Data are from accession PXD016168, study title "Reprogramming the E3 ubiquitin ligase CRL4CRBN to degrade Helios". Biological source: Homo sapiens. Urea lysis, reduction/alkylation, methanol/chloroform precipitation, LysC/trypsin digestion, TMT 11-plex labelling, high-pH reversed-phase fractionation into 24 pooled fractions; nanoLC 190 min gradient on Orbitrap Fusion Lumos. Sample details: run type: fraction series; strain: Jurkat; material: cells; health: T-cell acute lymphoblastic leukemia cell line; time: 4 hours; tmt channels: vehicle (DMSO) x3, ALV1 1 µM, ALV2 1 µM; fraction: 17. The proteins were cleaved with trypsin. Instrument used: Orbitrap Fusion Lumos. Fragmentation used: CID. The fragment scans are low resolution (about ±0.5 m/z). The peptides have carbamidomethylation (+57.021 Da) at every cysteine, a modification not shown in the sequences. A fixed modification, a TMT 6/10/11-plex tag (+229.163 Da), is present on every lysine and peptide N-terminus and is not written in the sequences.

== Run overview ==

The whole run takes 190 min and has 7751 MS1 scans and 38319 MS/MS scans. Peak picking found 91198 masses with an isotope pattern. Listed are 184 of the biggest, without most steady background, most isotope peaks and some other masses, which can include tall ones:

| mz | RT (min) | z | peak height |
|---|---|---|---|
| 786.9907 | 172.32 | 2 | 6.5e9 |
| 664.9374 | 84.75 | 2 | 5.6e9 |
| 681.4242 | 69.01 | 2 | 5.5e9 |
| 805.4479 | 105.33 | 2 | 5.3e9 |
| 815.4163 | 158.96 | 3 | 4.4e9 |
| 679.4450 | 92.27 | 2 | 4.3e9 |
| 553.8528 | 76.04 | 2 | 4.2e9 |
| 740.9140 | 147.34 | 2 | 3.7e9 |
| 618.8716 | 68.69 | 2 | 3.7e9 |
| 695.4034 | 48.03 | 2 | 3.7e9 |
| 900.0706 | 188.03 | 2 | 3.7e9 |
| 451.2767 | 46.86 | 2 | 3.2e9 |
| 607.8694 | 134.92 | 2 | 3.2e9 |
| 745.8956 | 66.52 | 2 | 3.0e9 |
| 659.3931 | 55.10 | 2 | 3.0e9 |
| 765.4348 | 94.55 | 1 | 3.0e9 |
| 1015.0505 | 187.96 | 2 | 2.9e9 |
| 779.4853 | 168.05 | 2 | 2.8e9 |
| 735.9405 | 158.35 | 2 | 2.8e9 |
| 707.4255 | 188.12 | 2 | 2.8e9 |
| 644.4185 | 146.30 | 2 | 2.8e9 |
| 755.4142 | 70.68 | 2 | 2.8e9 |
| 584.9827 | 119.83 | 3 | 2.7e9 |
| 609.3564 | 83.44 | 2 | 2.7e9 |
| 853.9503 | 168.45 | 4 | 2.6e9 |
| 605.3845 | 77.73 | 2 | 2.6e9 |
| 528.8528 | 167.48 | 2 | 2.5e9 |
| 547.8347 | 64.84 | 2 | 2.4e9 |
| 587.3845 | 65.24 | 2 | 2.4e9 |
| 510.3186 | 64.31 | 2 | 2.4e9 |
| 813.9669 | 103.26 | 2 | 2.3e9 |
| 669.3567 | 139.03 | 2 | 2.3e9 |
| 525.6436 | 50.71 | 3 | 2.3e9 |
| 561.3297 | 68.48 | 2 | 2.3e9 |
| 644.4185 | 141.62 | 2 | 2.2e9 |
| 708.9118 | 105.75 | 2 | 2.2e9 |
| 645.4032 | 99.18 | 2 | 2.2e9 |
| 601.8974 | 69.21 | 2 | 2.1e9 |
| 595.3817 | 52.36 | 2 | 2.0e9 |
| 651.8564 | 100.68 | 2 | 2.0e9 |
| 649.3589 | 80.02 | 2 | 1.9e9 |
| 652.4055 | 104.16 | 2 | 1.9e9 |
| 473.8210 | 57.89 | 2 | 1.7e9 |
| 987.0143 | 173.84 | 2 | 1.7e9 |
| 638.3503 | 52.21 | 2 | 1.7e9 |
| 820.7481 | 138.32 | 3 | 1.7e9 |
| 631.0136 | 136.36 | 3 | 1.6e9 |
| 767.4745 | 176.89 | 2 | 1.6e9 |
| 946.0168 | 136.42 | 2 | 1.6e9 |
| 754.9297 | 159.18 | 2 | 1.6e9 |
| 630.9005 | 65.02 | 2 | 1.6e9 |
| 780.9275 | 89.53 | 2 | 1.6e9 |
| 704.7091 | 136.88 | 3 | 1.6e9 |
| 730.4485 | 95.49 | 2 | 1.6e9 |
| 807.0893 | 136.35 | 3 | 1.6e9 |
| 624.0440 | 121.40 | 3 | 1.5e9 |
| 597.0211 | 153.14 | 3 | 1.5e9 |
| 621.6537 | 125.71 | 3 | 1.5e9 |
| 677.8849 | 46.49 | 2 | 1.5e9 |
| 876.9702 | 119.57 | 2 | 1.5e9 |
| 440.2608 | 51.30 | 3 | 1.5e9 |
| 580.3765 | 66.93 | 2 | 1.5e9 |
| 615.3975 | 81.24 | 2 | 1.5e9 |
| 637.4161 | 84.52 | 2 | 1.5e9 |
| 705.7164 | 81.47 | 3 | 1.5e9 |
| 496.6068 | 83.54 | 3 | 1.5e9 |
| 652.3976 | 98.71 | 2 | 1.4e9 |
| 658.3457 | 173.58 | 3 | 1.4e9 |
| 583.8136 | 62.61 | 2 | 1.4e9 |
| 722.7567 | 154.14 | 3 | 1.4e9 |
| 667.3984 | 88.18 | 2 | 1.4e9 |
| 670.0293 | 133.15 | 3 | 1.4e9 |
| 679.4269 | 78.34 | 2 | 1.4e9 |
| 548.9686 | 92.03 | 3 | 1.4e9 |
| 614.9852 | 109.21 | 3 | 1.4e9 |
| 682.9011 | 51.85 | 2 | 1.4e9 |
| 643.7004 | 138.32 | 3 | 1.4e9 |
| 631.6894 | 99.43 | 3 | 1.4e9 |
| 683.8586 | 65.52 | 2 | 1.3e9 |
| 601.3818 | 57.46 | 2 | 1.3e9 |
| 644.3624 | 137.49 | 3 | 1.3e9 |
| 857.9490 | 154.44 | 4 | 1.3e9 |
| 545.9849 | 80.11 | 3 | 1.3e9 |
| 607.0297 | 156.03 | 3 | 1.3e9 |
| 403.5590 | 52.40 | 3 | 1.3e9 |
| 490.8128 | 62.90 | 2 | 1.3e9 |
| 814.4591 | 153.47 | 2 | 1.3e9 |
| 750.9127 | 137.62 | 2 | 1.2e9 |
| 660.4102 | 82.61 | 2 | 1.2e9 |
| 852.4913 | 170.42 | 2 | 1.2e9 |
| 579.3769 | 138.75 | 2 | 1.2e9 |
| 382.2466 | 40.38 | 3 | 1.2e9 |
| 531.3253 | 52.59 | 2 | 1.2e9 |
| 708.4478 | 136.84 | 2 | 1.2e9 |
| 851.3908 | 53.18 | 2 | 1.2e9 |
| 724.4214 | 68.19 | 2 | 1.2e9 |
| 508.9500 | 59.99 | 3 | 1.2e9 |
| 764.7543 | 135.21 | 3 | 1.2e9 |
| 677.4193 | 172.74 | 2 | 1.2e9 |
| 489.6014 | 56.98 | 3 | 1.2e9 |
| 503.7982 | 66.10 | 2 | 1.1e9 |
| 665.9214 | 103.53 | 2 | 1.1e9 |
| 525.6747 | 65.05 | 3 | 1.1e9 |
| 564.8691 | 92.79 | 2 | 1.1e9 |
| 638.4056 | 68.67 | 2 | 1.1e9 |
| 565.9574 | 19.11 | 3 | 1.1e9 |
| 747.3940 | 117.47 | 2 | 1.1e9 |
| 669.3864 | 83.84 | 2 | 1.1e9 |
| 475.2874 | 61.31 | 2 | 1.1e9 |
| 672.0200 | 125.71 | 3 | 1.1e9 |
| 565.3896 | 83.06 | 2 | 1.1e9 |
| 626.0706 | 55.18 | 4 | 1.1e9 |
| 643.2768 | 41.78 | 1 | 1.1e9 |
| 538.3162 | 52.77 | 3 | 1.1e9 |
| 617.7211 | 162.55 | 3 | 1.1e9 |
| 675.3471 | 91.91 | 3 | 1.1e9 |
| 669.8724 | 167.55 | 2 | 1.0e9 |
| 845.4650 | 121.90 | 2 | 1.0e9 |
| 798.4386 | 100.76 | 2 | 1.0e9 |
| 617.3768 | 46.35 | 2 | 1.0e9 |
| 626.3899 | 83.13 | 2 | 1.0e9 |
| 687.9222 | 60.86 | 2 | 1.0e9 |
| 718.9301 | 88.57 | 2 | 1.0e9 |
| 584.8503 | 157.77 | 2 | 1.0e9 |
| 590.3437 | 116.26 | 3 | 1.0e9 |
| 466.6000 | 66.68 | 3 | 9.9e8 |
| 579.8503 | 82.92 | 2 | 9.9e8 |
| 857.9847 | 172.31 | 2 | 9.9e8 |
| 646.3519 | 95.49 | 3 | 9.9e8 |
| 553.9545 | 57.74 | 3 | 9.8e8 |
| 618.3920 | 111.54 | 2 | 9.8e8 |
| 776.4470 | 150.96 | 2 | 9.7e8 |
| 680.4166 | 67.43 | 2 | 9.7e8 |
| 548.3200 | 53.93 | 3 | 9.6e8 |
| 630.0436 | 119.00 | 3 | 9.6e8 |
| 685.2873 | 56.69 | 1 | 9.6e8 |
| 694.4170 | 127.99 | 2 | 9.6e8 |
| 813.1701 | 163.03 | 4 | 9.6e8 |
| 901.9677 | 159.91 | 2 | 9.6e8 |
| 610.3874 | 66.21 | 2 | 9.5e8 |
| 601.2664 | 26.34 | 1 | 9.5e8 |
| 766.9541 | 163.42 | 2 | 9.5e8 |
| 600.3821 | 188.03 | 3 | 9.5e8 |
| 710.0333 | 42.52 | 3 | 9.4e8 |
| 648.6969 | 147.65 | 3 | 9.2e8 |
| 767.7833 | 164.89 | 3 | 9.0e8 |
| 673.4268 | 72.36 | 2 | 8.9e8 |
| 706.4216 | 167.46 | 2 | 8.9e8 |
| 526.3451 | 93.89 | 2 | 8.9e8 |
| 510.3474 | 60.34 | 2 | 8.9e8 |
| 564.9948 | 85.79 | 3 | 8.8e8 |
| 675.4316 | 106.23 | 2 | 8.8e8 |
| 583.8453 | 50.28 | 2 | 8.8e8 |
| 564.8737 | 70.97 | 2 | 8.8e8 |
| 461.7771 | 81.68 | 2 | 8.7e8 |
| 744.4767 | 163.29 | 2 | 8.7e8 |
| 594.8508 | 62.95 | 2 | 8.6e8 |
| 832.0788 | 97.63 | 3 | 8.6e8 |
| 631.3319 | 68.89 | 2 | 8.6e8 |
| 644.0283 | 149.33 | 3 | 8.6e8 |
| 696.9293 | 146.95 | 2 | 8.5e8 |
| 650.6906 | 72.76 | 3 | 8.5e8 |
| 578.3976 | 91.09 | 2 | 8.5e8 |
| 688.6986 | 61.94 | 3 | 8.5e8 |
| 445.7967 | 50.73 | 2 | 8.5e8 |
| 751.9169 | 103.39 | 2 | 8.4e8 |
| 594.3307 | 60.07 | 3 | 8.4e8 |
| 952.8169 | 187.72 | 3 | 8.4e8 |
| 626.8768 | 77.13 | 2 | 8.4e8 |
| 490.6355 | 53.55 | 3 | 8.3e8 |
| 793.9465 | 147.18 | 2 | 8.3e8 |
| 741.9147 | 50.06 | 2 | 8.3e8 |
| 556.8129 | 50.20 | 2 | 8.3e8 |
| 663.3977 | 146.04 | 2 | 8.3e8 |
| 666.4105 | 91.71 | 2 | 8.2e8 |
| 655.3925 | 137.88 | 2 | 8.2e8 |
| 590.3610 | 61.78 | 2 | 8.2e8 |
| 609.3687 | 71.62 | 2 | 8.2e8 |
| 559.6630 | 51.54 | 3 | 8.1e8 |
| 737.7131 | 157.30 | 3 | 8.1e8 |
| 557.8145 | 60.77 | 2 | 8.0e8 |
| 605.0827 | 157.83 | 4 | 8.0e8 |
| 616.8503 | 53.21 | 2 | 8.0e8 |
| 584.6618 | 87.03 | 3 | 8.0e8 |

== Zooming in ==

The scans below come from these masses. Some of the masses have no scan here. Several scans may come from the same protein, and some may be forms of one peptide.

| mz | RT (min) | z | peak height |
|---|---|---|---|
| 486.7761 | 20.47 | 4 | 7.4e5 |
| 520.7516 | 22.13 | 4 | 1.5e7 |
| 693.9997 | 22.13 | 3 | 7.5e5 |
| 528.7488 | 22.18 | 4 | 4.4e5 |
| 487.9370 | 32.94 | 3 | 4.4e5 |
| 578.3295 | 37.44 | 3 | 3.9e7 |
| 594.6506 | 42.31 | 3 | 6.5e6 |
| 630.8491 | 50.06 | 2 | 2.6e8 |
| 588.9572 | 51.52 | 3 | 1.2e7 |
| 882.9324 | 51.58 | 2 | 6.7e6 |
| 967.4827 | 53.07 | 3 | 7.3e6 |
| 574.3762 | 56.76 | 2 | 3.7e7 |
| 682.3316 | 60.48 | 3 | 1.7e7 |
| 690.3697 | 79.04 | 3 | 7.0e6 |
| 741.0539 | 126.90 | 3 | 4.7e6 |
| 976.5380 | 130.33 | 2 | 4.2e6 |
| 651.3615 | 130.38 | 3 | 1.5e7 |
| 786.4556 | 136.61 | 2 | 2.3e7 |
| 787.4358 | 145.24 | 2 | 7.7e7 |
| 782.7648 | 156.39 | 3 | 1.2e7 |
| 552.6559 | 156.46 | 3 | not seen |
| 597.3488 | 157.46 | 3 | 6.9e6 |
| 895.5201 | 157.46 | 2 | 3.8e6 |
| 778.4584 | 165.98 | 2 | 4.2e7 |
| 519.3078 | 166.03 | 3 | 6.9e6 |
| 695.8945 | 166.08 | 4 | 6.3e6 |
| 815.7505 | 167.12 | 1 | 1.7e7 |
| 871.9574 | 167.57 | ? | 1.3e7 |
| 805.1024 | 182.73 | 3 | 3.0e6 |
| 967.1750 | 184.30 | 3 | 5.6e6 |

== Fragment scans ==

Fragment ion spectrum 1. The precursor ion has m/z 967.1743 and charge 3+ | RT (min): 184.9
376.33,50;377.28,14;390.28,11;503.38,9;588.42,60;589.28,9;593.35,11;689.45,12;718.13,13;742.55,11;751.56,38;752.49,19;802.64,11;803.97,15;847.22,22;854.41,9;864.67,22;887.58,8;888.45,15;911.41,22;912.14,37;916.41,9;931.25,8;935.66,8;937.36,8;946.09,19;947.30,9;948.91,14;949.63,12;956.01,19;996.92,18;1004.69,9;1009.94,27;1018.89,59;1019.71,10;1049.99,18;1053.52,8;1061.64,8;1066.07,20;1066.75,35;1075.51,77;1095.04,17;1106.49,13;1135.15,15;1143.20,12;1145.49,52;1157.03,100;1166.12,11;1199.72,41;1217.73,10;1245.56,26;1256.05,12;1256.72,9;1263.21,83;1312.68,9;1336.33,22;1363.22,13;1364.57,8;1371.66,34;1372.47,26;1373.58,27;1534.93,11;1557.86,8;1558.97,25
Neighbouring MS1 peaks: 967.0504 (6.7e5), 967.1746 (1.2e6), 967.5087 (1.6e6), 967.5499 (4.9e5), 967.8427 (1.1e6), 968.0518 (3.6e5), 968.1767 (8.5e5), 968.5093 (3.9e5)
Likeliest peptide: CIWLNSQFREEEITLYPDK, confident
Peak labels: 1157.03 b_16++ | 1075.51 b_15++ | 588.42 y_3 | 1018.89 b_14++ | 376.33 y_1 | 751.56 y_4 | 864.67 y_5 | 911.41 b_12++ | 847.22 b_11++ | 1066.07 b_15-H2O++ | 752.49 y_4 isotope | 1049.99 y_15++ | 948.91 y_13++ | 377.28 y_1 isotope | 1106.49 y_16++ | 718.13 b_9++ | 689.45 b_3 | 1256.05 y_18++ | 802.64 b_4 or y_11-H2O++ | 390.28 b_1 | 503.38 b_2 | 589.28 y_3 isotope | 916.41 b_5 | 1061.64 y_7-NH3

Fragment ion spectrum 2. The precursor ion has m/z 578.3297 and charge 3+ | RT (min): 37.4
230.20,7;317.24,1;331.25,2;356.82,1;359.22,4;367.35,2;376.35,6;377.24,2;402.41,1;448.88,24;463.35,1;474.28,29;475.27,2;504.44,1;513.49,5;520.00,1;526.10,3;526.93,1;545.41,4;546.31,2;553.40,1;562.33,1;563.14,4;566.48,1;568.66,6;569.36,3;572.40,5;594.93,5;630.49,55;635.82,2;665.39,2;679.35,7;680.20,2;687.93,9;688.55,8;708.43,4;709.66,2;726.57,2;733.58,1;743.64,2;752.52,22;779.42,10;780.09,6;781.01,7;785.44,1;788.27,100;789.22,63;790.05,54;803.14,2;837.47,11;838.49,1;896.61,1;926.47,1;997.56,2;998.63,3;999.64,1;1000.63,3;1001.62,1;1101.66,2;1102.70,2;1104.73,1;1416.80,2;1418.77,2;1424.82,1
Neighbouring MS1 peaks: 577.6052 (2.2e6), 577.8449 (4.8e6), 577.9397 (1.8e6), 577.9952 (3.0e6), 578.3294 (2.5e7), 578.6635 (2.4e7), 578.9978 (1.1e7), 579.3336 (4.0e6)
Likeliest peptide: EDAYEYKK, confident
Peak labels: 630.49 y_6++ | 474.28 b_2 | 448.88 y_3++ | 837.47 b_5 | 687.93 y_7++ | 376.35 y_1 | 572.40 prec-H2O+++ | 513.49 y_4++ | 594.93 y_5++ | 708.43 b_4 | 545.41 b_3 | 1000.63 b_6 | 377.24 y_1 isotope | 475.27 b_2 isotope | 838.49 b_5 isotope | 1001.62 b_6 isotope

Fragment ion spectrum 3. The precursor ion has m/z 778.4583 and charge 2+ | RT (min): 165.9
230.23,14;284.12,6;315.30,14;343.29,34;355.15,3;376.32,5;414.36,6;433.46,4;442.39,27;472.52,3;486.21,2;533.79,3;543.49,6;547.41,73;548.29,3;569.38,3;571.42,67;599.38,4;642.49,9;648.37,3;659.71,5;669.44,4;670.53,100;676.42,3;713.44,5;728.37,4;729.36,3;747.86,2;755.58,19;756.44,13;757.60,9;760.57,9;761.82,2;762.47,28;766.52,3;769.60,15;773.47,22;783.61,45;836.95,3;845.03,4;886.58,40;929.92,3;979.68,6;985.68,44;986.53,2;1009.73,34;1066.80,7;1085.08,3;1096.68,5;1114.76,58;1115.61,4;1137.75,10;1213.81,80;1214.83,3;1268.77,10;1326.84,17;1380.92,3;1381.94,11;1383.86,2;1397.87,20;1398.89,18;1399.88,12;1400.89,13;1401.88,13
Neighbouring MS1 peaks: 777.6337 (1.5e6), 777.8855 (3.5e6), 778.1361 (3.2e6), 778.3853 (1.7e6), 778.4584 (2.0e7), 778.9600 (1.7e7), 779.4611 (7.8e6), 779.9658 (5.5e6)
Likeliest peptide: LVEVIPEGAMLR, confident
Peak labels: 670.53 b_4 | 1213.81 y_11 | 547.41 y_5 | 571.42 b_3 | 1114.76 y_10 | 783.61 b_5 | 985.68 y_9 | 886.58 y_8 | 343.29 b_1 | 1009.73 b_7 | 442.39 b_2 | 773.47 y_7 | 755.58 a_5 | 769.60 prec-H2O++ | 315.30 a_1 | 1381.94 b_11 | 1137.75 b_9 | 1268.77 b_10 | 642.49 a_4 | 1066.80 b_8 | 543.49 a_3 | 414.36 a_2 | 1096.68 y_10-H2O | 1115.61 y_10 isotope | 676.42 y_6 | 548.29 y_5 isotope | 1214.83 y_11 isotope | 986.53 y_9 isotope

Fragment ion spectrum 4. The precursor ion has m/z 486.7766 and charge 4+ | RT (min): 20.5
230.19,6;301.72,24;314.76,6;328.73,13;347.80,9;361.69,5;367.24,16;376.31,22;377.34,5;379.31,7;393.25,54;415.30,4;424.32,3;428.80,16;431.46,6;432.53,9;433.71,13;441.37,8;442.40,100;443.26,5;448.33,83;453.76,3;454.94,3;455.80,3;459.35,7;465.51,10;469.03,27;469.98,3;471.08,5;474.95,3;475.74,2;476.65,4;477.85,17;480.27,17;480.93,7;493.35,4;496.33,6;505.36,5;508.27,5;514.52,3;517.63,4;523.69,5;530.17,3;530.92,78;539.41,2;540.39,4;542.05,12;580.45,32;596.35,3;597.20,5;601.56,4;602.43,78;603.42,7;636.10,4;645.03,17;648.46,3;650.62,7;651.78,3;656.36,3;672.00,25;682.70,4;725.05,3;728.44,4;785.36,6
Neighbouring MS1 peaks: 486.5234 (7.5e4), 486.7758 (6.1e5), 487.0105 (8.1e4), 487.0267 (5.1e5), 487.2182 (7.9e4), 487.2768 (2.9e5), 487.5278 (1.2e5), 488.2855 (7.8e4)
Likeliest peptide: HECEVTKPEK, confident
Peak labels: 442.40 b_5++ or b_7-H2O+++ | 448.33 b_7+++ | 530.92 y_5++ | 602.43 y_3 | 393.25 b_4++ | 580.45 y_6++ | 672.00 b_7++ | 301.72 y_3++ | 376.31 y_1 | 645.03 y_7++ | 480.27 y_4++ | 367.24 b_1 | 328.73 b_3++ | 433.71 b_5-H2O++ | 603.42 y_3 isotope | 785.36 b_4 | 496.33 b_2 | 505.36 y_2 | 377.34 y_1 isotope | 656.36 b_3

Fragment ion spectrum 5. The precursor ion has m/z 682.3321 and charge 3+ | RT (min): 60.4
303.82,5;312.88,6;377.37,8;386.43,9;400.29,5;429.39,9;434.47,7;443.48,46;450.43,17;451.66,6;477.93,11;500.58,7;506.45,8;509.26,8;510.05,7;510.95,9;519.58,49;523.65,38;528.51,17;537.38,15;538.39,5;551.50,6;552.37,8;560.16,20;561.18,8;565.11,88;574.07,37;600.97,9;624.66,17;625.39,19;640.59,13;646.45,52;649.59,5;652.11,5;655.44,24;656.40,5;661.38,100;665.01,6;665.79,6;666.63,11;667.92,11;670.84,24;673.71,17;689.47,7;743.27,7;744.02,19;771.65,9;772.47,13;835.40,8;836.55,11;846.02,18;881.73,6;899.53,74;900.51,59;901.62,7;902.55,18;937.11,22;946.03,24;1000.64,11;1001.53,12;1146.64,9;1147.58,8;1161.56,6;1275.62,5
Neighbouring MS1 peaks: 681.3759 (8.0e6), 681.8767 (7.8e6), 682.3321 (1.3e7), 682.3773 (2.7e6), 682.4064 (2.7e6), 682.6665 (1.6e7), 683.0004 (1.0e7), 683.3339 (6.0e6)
Likeliest peptide: VAHSFNCTPIEGM(+15.99)LSH, confident
Peak labels: 565.11 b_8-H2O++ | 899.53 y_8 | 443.48 b_6++ | 523.65 b_7++ | 574.07 b_8++ | 560.16 y_5 | 450.43 y_8++ | 537.38 b_3 | 1000.64 y_9 | 836.55 b_13-H2O++ | 1146.64 b_8 | 771.65 b_5 or b_12++ | 386.43 b_5++ | 509.26 a_3 | 561.18 y_5 isotope | 689.47 y_6 | 312.88 b_4++ | 538.39 b_3 isotope | 400.29 b_2

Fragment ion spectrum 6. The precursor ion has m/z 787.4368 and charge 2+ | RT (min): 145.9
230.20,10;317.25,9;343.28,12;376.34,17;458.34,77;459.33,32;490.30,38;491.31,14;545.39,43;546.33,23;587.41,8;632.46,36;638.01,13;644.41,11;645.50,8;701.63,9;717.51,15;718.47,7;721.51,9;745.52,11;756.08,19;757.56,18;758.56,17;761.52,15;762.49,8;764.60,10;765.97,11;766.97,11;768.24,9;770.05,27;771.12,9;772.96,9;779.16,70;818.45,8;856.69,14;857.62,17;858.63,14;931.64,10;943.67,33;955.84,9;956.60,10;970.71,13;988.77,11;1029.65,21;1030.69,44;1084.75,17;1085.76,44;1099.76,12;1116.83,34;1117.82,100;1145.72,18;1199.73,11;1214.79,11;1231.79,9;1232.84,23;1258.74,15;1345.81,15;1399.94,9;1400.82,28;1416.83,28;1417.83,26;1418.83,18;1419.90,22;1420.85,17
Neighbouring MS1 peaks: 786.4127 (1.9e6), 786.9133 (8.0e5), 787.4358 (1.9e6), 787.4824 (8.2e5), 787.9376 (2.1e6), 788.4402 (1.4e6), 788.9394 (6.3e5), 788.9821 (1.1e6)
Likeliest peptide: SLDVLVLDEADR, confident
Peak labels: 545.39 b_3 | 490.30 y_4 | 1029.65 y_9 | 757.56 b_5 | 1084.75 b_8 | 856.69 b_6 | 491.31 y_4 isotope | 343.28 y_3-H2O | 644.41 b_4 | 1399.94 b_11 | 317.25 b_1 | 587.41 y_5-H2O

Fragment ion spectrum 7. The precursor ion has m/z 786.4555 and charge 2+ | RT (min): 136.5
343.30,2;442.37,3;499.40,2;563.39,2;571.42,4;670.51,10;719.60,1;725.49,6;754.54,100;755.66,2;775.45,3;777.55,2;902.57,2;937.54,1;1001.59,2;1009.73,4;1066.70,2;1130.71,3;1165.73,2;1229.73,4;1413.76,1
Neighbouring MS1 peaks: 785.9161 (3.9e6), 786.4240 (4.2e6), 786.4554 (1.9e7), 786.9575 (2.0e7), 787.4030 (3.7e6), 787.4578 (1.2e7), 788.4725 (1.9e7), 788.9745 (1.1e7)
Compared with scan 3, this peptide measures about 15.99 Da heavier. The peaks in common include scan 3's b_1, b_2, b_3, b_4, b_7 and b_8. Shifted by that mass: scan 3's y_5 to 563.39, y_8 to 902.57, y_9 to 1001.59, y_10 to 1130.71, y_11 to 1229.73.
Likeliest peptide: LVEVIPEGAM(+15.99)LR, confident
Peak labels: 670.51 b_4 | 571.42 b_3 | 1229.73 y_11 | 1009.73 b_7 | 1130.71 y_10 | 442.37 b_2 | 563.39 y_5 | 902.57 y_8 | 343.30 b_1 | 1001.59 y_9 | 1066.70 b_8

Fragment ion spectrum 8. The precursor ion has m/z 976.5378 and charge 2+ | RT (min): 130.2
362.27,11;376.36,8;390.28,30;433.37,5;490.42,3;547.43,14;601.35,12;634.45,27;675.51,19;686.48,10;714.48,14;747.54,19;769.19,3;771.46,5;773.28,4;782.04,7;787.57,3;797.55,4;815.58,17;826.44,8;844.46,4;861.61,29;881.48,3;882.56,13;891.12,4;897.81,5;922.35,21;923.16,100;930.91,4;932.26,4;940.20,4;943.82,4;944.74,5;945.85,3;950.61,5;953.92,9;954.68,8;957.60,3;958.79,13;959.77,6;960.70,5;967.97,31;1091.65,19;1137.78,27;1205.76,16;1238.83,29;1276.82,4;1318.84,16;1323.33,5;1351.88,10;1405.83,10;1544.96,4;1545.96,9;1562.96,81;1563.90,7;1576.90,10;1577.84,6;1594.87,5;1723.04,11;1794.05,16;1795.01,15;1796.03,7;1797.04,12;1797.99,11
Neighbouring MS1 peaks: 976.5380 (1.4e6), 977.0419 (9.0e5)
Likeliest peptide: CPNLTYLNLSGNK, confident
Peak labels: 1562.96 y_12 | 967.97 prec-H2O++ | 390.28 b_1 | 861.61 y_6 | 1238.83 y_9 | 1137.78 y_8 | 634.45 y_4 | 747.54 y_5 | 1091.65 b_7 | 815.58 b_5 | 1318.84 b_9 | 1205.76 b_8 | 547.43 y_3 | 714.48 b_4 | 601.35 b_3 | 362.27 a_1 | 686.48 a_4 | 1405.83 b_10 | 1351.88 y_10 | 1576.90 b_12 | 1545.96 y_12-NH3 | 376.36 y_1 | 1563.90 y_12 isotope | 782.04 y_12++ | 1577.84 b_12 isotope | 950.61 a_6 | 1544.96 y_12-H2O | 797.55 b_5-H2O | 490.42 y_2 | 787.57 a_5 | 957.60 y_7-NH3

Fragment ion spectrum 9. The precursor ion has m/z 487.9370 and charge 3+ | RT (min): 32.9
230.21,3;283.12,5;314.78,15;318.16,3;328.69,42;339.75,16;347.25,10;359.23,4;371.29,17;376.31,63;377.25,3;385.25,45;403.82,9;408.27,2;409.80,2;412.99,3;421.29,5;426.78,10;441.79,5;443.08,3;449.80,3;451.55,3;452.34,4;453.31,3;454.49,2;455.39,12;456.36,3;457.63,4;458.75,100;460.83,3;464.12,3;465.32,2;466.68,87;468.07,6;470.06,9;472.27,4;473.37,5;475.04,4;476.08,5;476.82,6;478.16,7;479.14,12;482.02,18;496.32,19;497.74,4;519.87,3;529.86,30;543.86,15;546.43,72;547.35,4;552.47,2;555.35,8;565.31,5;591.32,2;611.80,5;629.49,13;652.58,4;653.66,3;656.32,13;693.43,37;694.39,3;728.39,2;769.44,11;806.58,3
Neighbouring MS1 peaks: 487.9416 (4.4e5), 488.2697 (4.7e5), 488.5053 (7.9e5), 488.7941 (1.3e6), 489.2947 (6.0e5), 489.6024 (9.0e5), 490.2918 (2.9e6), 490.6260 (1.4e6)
Likeliest peptide: EHCLM(+15.99)GIK, confident
Peak labels: 458.75 b_5++ | 546.43 y_3 | 376.31 y_1 | 385.25 b_4++ | 328.69 b_3++ | 693.43 y_4 | 496.32 b_2 | 482.02 prec-H2O+++ | 543.86 b_7++ | 656.32 b_3 | 769.44 b_4 | 347.25 y_4++ | 403.82 y_5++ | 547.35 y_3 isotope | 359.23 b_1 | 694.39 y_4 isotope | 377.25 y_1 isotope | 806.58 y_5 | 552.47 y_7++

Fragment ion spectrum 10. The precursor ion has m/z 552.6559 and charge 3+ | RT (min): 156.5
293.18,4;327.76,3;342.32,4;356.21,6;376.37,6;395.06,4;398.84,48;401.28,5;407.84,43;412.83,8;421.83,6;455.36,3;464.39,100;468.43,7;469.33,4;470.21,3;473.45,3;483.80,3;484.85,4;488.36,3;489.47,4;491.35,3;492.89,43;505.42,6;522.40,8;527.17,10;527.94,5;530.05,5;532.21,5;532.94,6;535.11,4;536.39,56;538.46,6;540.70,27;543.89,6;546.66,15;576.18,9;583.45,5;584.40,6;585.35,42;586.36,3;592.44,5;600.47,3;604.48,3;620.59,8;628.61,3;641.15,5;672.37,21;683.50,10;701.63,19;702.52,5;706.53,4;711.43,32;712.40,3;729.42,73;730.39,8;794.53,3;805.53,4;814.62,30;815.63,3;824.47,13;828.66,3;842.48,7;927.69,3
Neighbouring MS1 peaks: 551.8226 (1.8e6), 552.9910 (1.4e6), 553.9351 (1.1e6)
Likeliest peptide: GSLLTILGSPSPER, confident
Peak labels: 464.39 b_7++ | 729.42 y_7 | 536.39 b_9++ | 492.89 b_8++ | 407.84 b_6++ | 585.35 y_5 | 814.62 b_6 | 672.37 y_6 | 701.63 b_5 | 546.66 prec-H2O+++ | 824.47 y_8-H2O | 683.50 b_5-H2O | 576.18 b_10-H2O++ or y_11-H2O++ | 730.39 y_7 isotope | 842.48 y_8 | 421.83 y_8++ | 401.28 y_3 | 702.52 b_5 isotope | 600.47 b_4 | 586.36 y_5 isotope | 815.63 b_6 isotope | 927.69 b_7 | 488.36 y_4

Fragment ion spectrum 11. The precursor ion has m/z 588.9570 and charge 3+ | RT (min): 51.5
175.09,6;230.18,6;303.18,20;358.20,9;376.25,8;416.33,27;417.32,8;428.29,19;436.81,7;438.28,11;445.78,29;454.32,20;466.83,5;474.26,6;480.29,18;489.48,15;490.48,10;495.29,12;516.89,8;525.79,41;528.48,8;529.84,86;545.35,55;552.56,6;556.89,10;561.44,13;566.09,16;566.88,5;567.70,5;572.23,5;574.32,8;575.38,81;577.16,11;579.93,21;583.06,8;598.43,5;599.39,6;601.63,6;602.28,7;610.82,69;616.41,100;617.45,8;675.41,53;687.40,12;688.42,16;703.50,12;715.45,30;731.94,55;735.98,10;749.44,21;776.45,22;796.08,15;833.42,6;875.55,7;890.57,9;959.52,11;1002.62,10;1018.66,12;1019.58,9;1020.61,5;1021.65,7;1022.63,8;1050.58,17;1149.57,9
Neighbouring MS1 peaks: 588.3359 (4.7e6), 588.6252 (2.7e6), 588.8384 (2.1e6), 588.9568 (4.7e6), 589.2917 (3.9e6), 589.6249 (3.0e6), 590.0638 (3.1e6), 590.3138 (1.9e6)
Likeliest peptide: LSCGEGGCVAELQR, confident
Peak labels: 616.41 y_5 | 575.38 b_9++ | 610.82 b_10++ | 731.94 b_12++ | 545.35 y_4 | 675.41 b_11++ | 525.79 b_8++ | 715.45 y_6 | 445.78 b_7++ | 416.33 y_3 | 776.45 b_5 | 303.18 y_2 | 1050.58 b_8 | 796.08 b_13++ | 495.29 y_9++ | 438.28 y_7++ | 890.57 b_7 | 1149.57 b_9 | 358.20 y_6++ | 583.06 prec-H2O+++ | 417.32 y_3 isotope | 617.45 y_5 isotope | 516.89 b_8-H2O++ | 875.55 y_7 | 436.81 b_7-H2O++ | 833.42 b_6 | 599.39 y_5-NH3 | 175.09 y_1 | 598.43 y_5-H2O | 466.83 y_8++

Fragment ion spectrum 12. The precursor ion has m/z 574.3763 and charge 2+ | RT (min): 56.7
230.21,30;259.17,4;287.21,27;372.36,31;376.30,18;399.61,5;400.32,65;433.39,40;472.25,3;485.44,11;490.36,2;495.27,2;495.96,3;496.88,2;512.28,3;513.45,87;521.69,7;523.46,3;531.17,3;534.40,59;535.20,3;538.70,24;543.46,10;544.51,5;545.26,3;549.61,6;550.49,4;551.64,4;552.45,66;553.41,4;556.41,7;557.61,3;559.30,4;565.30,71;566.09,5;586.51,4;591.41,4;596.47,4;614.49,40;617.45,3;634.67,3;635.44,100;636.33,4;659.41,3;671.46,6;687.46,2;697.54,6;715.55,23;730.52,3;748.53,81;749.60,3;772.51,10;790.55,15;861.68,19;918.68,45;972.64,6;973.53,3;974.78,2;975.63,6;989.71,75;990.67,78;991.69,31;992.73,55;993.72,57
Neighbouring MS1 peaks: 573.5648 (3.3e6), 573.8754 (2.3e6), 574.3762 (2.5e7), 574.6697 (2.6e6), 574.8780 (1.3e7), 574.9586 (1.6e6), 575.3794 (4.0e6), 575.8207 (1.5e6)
Likeliest peptide: GLLTTGK, confident
Peak labels: 635.44 y_4 | 513.45 b_3 | 748.53 y_5 | 565.30 prec-H2O++ | 400.32 b_2 | 534.40 y_3 | 614.49 b_4 | 433.39 y_2 | 372.36 a_2 | 287.21 b_1 | 715.55 b_5 | 861.68 y_6 | 376.30 y_1 | 485.44 a_3 | 772.51 b_6 | 697.54 b_5-H2O | 596.47 b_4-H2O | 259.17 a_1 | 636.33 y_4 isotope | 586.51 a_4 | 749.60 y_5 isotope | 617.45 y_4-H2O | 730.52 y_5-H2O | 687.46 a_5

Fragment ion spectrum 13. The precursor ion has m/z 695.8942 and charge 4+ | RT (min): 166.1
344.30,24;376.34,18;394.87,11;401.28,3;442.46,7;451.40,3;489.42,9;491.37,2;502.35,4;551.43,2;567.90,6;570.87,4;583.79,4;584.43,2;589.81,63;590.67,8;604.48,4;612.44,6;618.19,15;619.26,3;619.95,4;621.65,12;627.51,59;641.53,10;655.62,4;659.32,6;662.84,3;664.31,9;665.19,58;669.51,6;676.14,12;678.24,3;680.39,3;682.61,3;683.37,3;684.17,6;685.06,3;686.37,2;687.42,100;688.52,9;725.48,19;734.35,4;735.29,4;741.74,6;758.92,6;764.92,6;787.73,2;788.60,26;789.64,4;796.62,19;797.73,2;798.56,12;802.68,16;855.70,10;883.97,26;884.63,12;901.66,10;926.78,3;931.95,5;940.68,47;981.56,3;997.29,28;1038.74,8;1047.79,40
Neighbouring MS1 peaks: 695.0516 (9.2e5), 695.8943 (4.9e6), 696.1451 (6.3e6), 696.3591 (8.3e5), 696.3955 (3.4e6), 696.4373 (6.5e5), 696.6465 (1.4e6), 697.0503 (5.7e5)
Likeliest peptide: AIHIHSDMFSVQNGLLTPTLK, confident
Peak labels: 687.42 y_4 | 589.81 b_14+++ | 627.51 b_15+++ | 665.19 b_16+++ | 940.68 b_15++ | 1047.79 b_17++ | 997.29 b_16++ | 788.60 y_5 | 883.97 b_14++ | 344.30 y_4++ | 376.34 y_1 | 802.68 b_20+++ | 798.56 b_12++ | 676.14 b_10-H2O++ | 394.87 y_5++ | 901.66 y_6 | 641.53 b_9++ | 855.70 b_13++ | 489.42 y_2 | 688.52 y_4 isotope | 1038.74 b_17-H2O++ | 669.51 y_4-H2O | 789.64 y_5 isotope | 502.35 b_7++ | 401.28 b_5++ | 551.43 b_3

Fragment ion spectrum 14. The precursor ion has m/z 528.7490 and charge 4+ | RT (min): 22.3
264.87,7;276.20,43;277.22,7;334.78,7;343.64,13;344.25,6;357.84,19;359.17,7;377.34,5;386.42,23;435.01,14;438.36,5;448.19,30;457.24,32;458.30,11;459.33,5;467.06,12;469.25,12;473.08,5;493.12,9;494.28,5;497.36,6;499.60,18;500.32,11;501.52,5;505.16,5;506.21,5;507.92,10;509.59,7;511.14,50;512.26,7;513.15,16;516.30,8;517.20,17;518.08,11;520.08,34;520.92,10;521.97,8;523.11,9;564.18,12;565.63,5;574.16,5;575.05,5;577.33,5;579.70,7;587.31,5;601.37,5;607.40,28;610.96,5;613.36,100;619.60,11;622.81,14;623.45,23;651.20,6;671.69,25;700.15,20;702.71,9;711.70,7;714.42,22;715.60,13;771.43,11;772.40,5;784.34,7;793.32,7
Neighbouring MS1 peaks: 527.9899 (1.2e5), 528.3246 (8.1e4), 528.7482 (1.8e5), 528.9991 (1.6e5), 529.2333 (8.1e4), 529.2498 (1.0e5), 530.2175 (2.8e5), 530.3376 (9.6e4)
Likeliest peptide: EW(+31.99)HGPPSQGPSYHDTR, probable
Peak labels: 613.36 b_14+++ | 276.20 y_2 | 448.19 y_12+++ | 671.69 y_12++ | 386.42 b_4++ | 714.42 b_3 | 700.15 y_13++ | 357.84 b_3++ | 435.01 b_5++ | 622.81 y_11++ | 715.60 b_3 isotope | 467.06 y_8++ or y_13+++ | 771.43 b_4 | 619.60 b_9++ | 359.17 b_1 | 577.33 b_2 | 772.40 b_4 isotope

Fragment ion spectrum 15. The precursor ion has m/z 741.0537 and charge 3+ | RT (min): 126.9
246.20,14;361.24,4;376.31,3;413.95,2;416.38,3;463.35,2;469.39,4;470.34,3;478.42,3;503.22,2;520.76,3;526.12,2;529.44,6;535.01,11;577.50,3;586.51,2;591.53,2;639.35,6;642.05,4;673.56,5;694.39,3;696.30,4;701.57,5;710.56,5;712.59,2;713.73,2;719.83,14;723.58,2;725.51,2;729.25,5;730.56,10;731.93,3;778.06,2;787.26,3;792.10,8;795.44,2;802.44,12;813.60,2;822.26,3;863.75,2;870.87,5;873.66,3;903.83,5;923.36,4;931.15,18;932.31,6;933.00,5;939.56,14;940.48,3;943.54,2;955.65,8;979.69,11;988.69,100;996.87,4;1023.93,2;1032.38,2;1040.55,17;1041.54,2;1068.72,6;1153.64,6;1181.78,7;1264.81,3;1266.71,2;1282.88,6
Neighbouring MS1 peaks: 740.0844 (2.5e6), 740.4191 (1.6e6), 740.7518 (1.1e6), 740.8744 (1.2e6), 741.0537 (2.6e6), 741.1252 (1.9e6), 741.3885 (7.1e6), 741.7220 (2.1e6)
Likeliest peptide: SVIGSGPQLLTHYYDDAR, confident
Peak labels: 988.69 b_16++ | 931.15 b_15++ | 1040.55 y_8 | 939.56 y_7 | 246.20 y_2 | 802.44 y_6 | 535.01 b_9++ | 979.69 b_16-H2O++ | 730.56 b_6 | 792.10 b_13++ | 955.65 b_8 | 1181.78 b_10 | 639.35 y_5 | 1153.64 y_9 | 529.44 b_3 | 1282.88 b_11 | 1068.72 b_9 | 710.56 b_12++ | 673.56 b_5 | 361.24 y_3 | 642.05 b_11++ | 873.66 b_14++ | 577.50 y_9++ | 1264.81 b_11-H2O | 416.38 b_2 | 940.48 y_7 isotope | 712.59 b_6-H2O | 1041.54 y_8 isotope | 586.51 b_4 | 1266.71 y_10 | 591.53 b_10++

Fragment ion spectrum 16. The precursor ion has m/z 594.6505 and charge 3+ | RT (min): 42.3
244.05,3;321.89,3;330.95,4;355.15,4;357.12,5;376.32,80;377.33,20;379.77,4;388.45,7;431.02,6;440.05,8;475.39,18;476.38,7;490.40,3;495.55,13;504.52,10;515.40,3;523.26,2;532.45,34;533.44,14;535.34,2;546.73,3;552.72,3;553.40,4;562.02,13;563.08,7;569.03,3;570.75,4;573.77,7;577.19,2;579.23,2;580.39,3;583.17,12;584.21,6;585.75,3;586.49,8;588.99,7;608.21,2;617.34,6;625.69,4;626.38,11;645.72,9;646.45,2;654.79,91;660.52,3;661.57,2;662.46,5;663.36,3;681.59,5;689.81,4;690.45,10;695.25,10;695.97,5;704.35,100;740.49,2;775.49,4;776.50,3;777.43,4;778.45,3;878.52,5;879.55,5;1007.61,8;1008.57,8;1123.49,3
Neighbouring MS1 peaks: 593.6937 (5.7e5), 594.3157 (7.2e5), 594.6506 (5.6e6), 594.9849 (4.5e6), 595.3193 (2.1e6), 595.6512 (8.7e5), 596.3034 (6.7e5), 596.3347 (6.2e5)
Likeliest peptide: ITAM(+15.99)DTEDQGVK, confident
Peak labels: 654.79 b_10++ | 376.32 y_1 | 532.45 y_3 | 377.33 y_1 isotope | 475.39 y_2 | 533.44 y_3 isotope | 562.02 b_8++ | 495.55 b_7-H2O++ | 504.52 b_7++ | 1007.61 b_7 | 476.38 y_2 isotope | 878.52 b_6 | 662.46 b_4 | 775.49 y_5 | 777.43 b_5 | 660.52 y_4

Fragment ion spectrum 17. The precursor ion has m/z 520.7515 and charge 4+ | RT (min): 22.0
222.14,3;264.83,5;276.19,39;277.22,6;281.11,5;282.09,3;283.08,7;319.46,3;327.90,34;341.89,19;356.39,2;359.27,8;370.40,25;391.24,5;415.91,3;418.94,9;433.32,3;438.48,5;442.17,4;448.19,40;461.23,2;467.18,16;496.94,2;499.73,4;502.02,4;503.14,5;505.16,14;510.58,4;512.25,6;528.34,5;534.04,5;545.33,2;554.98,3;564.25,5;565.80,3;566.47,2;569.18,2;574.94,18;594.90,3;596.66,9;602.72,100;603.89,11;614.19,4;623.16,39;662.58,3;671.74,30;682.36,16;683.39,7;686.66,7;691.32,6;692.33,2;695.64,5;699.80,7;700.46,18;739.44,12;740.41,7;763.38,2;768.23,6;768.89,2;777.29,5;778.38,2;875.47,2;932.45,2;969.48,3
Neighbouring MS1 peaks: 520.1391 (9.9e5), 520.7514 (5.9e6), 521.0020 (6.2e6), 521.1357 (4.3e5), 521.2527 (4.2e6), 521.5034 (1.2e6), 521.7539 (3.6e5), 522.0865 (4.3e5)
Compared with scan 14, this peptide measures about 31.99 Da lighter. The peaks in common include scan 14's b_1, y_2, y_11++, y_12++, y_12+++ and y_13++. Moved by the same mass, divided by the ion's charge: scan 14's b_2 to 545.33, b_3 to 682.36, b_3++ to 341.89, b_4 to 739.44, b_4++ to 370.40.
Likeliest peptide: EWHGPPSQGPSYHDTR, confident
Peak labels: 448.19 y_12+++ | 276.19 y_2 | 623.16 y_11++ | 671.74 y_12++ | 370.40 b_4++ | 341.89 b_3++ | 574.94 b_8++ or y_15+++ | 682.36 b_3 | 739.44 b_4 | 418.94 b_5++ | 359.27 b_1 | 683.39 b_3 isotope | 740.41 b_4 isotope | 699.80 y_13++ | 691.32 y_5 | 528.34 y_4 | 391.24 y_3 | 932.45 y_8 | 545.33 b_2 | 692.33 y_5 isotope | 875.47 y_7

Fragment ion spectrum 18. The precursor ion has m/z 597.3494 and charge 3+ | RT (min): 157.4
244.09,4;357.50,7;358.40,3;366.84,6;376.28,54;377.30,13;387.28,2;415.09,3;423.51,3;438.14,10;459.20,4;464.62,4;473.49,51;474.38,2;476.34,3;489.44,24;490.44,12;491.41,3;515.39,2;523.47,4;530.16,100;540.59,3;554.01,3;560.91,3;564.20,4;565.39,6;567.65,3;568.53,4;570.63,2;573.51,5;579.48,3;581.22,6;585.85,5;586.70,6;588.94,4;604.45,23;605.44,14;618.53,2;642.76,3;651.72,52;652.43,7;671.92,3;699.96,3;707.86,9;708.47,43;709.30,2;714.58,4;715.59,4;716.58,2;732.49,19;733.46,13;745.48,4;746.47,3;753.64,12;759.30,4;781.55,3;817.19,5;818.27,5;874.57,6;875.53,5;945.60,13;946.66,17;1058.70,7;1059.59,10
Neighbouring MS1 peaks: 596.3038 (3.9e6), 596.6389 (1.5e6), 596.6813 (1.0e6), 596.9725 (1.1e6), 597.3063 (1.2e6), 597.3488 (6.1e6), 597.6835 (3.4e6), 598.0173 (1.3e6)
Likeliest peptide: DLSTVEALQN(+0.98)LK, confident
Peak labels: 530.16 b_8++ | 376.28 y_1 | 651.72 b_10++ | 473.49 b_7++ | 489.44 y_2 | 604.45 y_3 | 732.49 y_4 | 945.60 b_7 | 377.30 y_1 isotope | 438.14 b_6++ | 707.86 b_11++ | 1058.70 b_8 | 874.57 b_6 | 366.84 y_4++ | 745.48 b_5 | 523.47 y_7++

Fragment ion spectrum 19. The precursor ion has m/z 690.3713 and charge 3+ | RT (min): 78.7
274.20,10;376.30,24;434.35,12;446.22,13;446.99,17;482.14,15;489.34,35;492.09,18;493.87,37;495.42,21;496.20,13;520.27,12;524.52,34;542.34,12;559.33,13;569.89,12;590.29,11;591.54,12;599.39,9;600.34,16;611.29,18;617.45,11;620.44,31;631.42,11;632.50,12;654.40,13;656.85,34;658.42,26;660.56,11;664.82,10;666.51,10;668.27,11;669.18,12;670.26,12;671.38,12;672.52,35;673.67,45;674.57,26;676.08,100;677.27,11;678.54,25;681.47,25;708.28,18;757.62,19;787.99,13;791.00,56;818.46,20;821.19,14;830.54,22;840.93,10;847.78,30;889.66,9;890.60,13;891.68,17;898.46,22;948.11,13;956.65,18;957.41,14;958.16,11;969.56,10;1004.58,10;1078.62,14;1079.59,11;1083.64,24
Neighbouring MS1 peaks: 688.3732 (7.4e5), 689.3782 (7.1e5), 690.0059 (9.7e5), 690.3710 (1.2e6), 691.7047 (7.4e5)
Likeliest peptide: GFPLADRPPSPTDNISR, confident
Peak labels: 791.00 b_13++ | 493.87 y_9++ or b_7++ | 489.34 y_4 | 620.44 y_11++ | 847.78 b_14++ | 1083.64 y_10 or b_8 | 830.54 b_6 | 818.46 y_15++ | 948.11 b_16++ | 434.35 b_2 | 542.34 y_10++ or b_8++ | 969.56 b_7-NH3 or y_9-NH3 | 889.66 y_8

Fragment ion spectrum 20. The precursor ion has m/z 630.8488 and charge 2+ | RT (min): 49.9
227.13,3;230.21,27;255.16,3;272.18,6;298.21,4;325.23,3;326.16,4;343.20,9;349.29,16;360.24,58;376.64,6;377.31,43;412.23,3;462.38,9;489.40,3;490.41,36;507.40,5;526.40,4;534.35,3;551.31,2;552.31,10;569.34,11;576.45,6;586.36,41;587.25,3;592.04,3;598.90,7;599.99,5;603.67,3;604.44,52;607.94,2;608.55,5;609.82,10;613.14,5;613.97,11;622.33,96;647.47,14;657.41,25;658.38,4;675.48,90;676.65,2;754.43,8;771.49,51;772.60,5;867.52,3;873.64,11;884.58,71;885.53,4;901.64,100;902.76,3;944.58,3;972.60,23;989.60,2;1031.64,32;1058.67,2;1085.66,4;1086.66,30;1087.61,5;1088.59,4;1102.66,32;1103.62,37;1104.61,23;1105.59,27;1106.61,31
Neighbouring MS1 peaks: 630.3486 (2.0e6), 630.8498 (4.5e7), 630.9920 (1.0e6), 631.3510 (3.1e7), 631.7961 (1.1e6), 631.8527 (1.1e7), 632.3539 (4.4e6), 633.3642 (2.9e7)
Likeliest peptide: IAGGFPEANR, confident
Peak labels: 901.64 b_7 | 622.33 prec-H2O++ | 675.48 b_5 | 360.24 y_3 | 586.36 y_5 | 1086.66 b_9 | 657.41 b_5-H2O | 972.60 b_8 | 647.47 a_5 | 873.64 a_7 | 569.34 y_5-NH3 | 343.20 y_3-NH3 or b_1 | 754.43 b_6-H2O | 272.18 y_2-NH3 | 1087.61 b_9 isotope | 658.38 b_5-H2O isotope | 902.76 b_7 isotope | 489.40 y_4 | 944.58 a_8 | 587.25 y_5 isotope | 676.65 b_5 isotope | 1058.67 a_9

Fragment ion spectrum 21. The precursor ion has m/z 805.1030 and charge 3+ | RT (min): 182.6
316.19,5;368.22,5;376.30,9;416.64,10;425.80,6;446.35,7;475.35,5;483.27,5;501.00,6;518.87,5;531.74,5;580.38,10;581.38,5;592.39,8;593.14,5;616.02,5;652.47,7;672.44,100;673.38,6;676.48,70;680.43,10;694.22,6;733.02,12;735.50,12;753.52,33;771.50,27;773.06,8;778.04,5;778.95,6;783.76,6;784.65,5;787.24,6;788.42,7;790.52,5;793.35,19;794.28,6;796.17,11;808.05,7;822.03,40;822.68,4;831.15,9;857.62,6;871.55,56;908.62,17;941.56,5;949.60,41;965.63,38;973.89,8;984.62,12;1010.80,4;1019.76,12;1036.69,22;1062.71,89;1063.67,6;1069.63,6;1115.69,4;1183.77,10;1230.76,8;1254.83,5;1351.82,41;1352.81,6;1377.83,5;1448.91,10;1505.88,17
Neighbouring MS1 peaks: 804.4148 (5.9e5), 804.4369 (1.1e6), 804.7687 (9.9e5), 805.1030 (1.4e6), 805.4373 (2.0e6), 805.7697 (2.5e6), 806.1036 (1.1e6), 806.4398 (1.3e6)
Likeliest peptide: SFGMTPVLPAFAGHVPEAVTR, confident
Peak labels: 672.44 y_6 | 1062.71 b_8 | 676.48 y_13++ | 871.55 b_15++ | 949.60 b_7 | 1351.82 y_13 | 822.03 b_14++ | 965.63 y_9 | 753.52 b_5 or b_13++ | 771.50 y_7 | 1036.69 y_10 | 908.62 y_8 | 1505.88 b_13 | 733.02 y_14++ | 735.50 b_5-H2O | 984.62 b_17++ | 1183.77 y_11 | 680.43 b_11-H2O++ | 580.38 b_9++ | 1448.91 b_12 | 831.15 y_16++ | 592.39 y_11++ | 1230.76 b_10 | 652.47 b_4 | 673.38 y_6 isotope | 1063.67 b_8 isotope | 1069.63 b_19++ | 1352.81 y_13 isotope | 518.87 y_10++ | 1254.83 y_12 | 616.02 b_10++ | 1377.83 b_11

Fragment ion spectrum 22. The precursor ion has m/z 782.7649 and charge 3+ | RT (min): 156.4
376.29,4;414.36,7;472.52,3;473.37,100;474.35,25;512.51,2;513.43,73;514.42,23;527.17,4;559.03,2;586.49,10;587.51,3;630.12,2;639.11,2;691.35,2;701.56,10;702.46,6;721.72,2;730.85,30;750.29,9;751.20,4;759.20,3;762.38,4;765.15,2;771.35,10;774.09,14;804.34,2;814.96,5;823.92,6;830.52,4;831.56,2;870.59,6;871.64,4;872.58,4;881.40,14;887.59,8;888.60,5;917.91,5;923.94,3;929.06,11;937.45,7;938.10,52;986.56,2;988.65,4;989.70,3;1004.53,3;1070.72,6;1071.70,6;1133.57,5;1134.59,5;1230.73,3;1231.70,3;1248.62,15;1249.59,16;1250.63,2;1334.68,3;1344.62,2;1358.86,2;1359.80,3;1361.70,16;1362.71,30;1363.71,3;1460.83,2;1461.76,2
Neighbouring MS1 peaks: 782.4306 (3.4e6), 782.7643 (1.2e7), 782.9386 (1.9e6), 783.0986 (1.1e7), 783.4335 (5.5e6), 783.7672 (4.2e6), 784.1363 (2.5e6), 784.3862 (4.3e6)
Likeliest peptide: AIVPPYSLCQTGEDLPK, confident
Peak labels: 473.37 y_2 | 513.43 b_3 | 730.85 b_11++ | 474.35 y_2 isotope | 514.42 b_3 isotope | 881.40 b_14++ | 701.56 y_4 | 586.49 y_3 | 750.29 b_12-H2O++ | 887.59 y_6 | 414.36 b_2 | 1070.72 b_8 | 888.60 y_6 isotope | 988.65 y_7 | 376.29 y_1 | 830.52 y_5 | 587.51 y_3 isotope | 759.20 b_12++ | 1230.73 b_9 | 989.70 y_7 isotope | 1231.70 b_9 isotope | 559.03 y_8++ | 831.56 y_5 isotope | 1358.86 b_10

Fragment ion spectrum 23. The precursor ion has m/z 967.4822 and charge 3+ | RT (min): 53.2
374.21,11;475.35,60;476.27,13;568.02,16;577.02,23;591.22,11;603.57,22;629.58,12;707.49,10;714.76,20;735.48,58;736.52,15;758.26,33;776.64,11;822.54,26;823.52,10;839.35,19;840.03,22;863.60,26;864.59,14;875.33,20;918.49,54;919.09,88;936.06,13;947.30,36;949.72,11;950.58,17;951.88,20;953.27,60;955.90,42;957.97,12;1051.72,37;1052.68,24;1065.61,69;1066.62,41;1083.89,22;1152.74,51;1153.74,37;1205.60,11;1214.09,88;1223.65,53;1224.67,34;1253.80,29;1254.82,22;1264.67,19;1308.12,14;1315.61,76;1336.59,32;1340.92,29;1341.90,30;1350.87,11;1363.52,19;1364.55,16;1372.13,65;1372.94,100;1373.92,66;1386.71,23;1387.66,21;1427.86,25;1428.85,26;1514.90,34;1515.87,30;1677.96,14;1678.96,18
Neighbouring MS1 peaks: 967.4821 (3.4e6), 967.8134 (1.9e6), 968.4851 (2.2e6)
Likeliest peptide: GSTPYSQDSAYSSSTTSTSFKPR, confident
Peak labels: 1315.61 b_21++ | 1065.61 b_8 | 475.35 b_3 | 735.48 b_5 | 918.49 y_15++ | 1223.65 b_10 | 1152.74 y_8 | 1066.62 b_8 isotope | 1153.74 y_8 isotope | 1051.72 y_7 | 1514.90 y_12 | 1224.67 b_10 isotope | 758.26 y_12++ | 1515.87 y_12 isotope | 1253.80 y_9 | 1340.92 y_10 | 1428.85 y_11 isotope | 822.54 b_6 | 863.60 y_5 | 1427.86 y_11 | 1052.68 y_7 isotope | 1386.71 b_11 | 577.02 y_8++ or b_9++ | 1254.82 y_9 isotope | 1083.89 y_18++ | 1387.66 b_11 isotope | 714.76 y_11++ | 875.33 y_14++ or b_15++ | 839.35 y_13++ | 1678.96 y_13 isotope | 950.58 b_7 | 736.52 b_5 isotope | 1677.96 y_13 | 1308.12 y_22++ | 864.59 y_5 isotope | 476.27 b_3 isotope | 629.58 y_3 | 776.64 y_4 | 1205.60 b_10-H2O | 374.21 b_2 | 707.49 a_5 | 823.52 b_6 isotope

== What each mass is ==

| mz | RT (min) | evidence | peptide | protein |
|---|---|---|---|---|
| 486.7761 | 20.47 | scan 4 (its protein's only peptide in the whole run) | HECEVTKPEK | ZSCAN26 (rests on one peptide) |
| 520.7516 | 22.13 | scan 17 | EWHGPPSQGPSYHDTR | SLTM |
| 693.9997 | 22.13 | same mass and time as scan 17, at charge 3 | EWHGPPSQGPSYHDTR | SLTM |
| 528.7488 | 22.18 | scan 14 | EW(+31.99)HGPPSQGPSYHDTR | SLTM |
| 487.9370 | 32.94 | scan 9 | EHCLM(+15.99)GIK | METTL14 |
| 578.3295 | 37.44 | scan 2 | EDAYEYKK | MPHOSPH10 |
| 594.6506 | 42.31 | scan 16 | ITAM(+15.99)DTEDQGVK | RANBP3 |
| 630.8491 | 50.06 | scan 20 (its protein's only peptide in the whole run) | IAGGFPEANR | PCSK5 (rests on one peptide) |
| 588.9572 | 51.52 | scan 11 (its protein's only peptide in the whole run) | LSCGEGGCVAELQR | ZNF292 (rests on one peptide) |
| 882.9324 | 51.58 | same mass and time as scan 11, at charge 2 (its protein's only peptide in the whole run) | LSCGEGGCVAELQR | ZNF292 (rests on one peptide) |
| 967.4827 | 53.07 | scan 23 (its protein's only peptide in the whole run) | GSTPYSQDSAYSSSTTSTSFKPR | SETD1A (rests on one peptide) |
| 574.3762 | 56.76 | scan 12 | GLLTTGK | DDX55 |
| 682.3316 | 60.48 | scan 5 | VAHSFNCTPIEGM(+15.99)LSH | PA2G4 |
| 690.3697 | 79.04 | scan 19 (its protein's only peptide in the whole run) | GFPLADRPPSPTDNISR | PLK4 (rests on one peptide) |
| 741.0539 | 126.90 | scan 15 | SVIGSGPQLLTHYYDDAR | ACSL6 |
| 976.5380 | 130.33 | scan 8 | CPNLTYLNLSGNK | ANP32E |
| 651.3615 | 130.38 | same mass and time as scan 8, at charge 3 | CPNLTYLNLSGNK | ANP32E |
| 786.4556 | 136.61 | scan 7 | LVEVIPEGAM(+15.99)LR | CDKAL1 |
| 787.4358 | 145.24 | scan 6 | SLDVLVLDEADR | DDX55 |
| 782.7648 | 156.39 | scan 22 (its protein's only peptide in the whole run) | AIVPPYSLCQTGEDLPK | OTUD4 (rests on one peptide) |
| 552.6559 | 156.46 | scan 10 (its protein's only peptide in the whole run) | GSLLTILGSPSPER | CCDC102A (rests on one peptide) |
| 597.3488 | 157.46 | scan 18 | DLSTVEALQN(+0.98)LK | ANP32E |
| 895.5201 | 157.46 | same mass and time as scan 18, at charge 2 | DLSTVEALQN(+0.98)LK | ANP32E |
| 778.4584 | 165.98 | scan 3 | LVEVIPEGAMLR | CDKAL1 |
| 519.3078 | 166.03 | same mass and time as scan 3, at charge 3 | LVEVIPEGAMLR | CDKAL1 |
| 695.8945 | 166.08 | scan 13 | AIHIHSDMFSVQNGLLTPTLK | ACSL6 |
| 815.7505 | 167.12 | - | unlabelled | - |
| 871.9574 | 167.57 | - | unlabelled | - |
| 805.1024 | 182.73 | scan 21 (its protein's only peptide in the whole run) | SFGMTPVLPAFAGHVPEAVTR | NAGLU (rests on one peptide) |
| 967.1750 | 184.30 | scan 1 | CIWLNSQFREEEITLYPDK | USP7 |

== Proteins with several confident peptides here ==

- Scans 6 and 12: 2 peptides of ATP-dependent RNA helicase DDX55 (DDX55, Q8NHQ9). These scans cover residues 164-175 and 577-583 of its 600 residues.
- Scans 8 and 18: 2 peptides of Acidic leucine-rich nuclear phosphoprotein 32 family member E (ANP32E, Q9BTT0). These scans cover residues 87-99 and 102-113 of its 268 residues.
- Scans 13 and 15: 2 peptides of Long-chain-fatty-acid--CoA ligase 6 (ACSL6, Q9UKU0). These scans cover residues 73-90 and 655-675 of its 697 residues.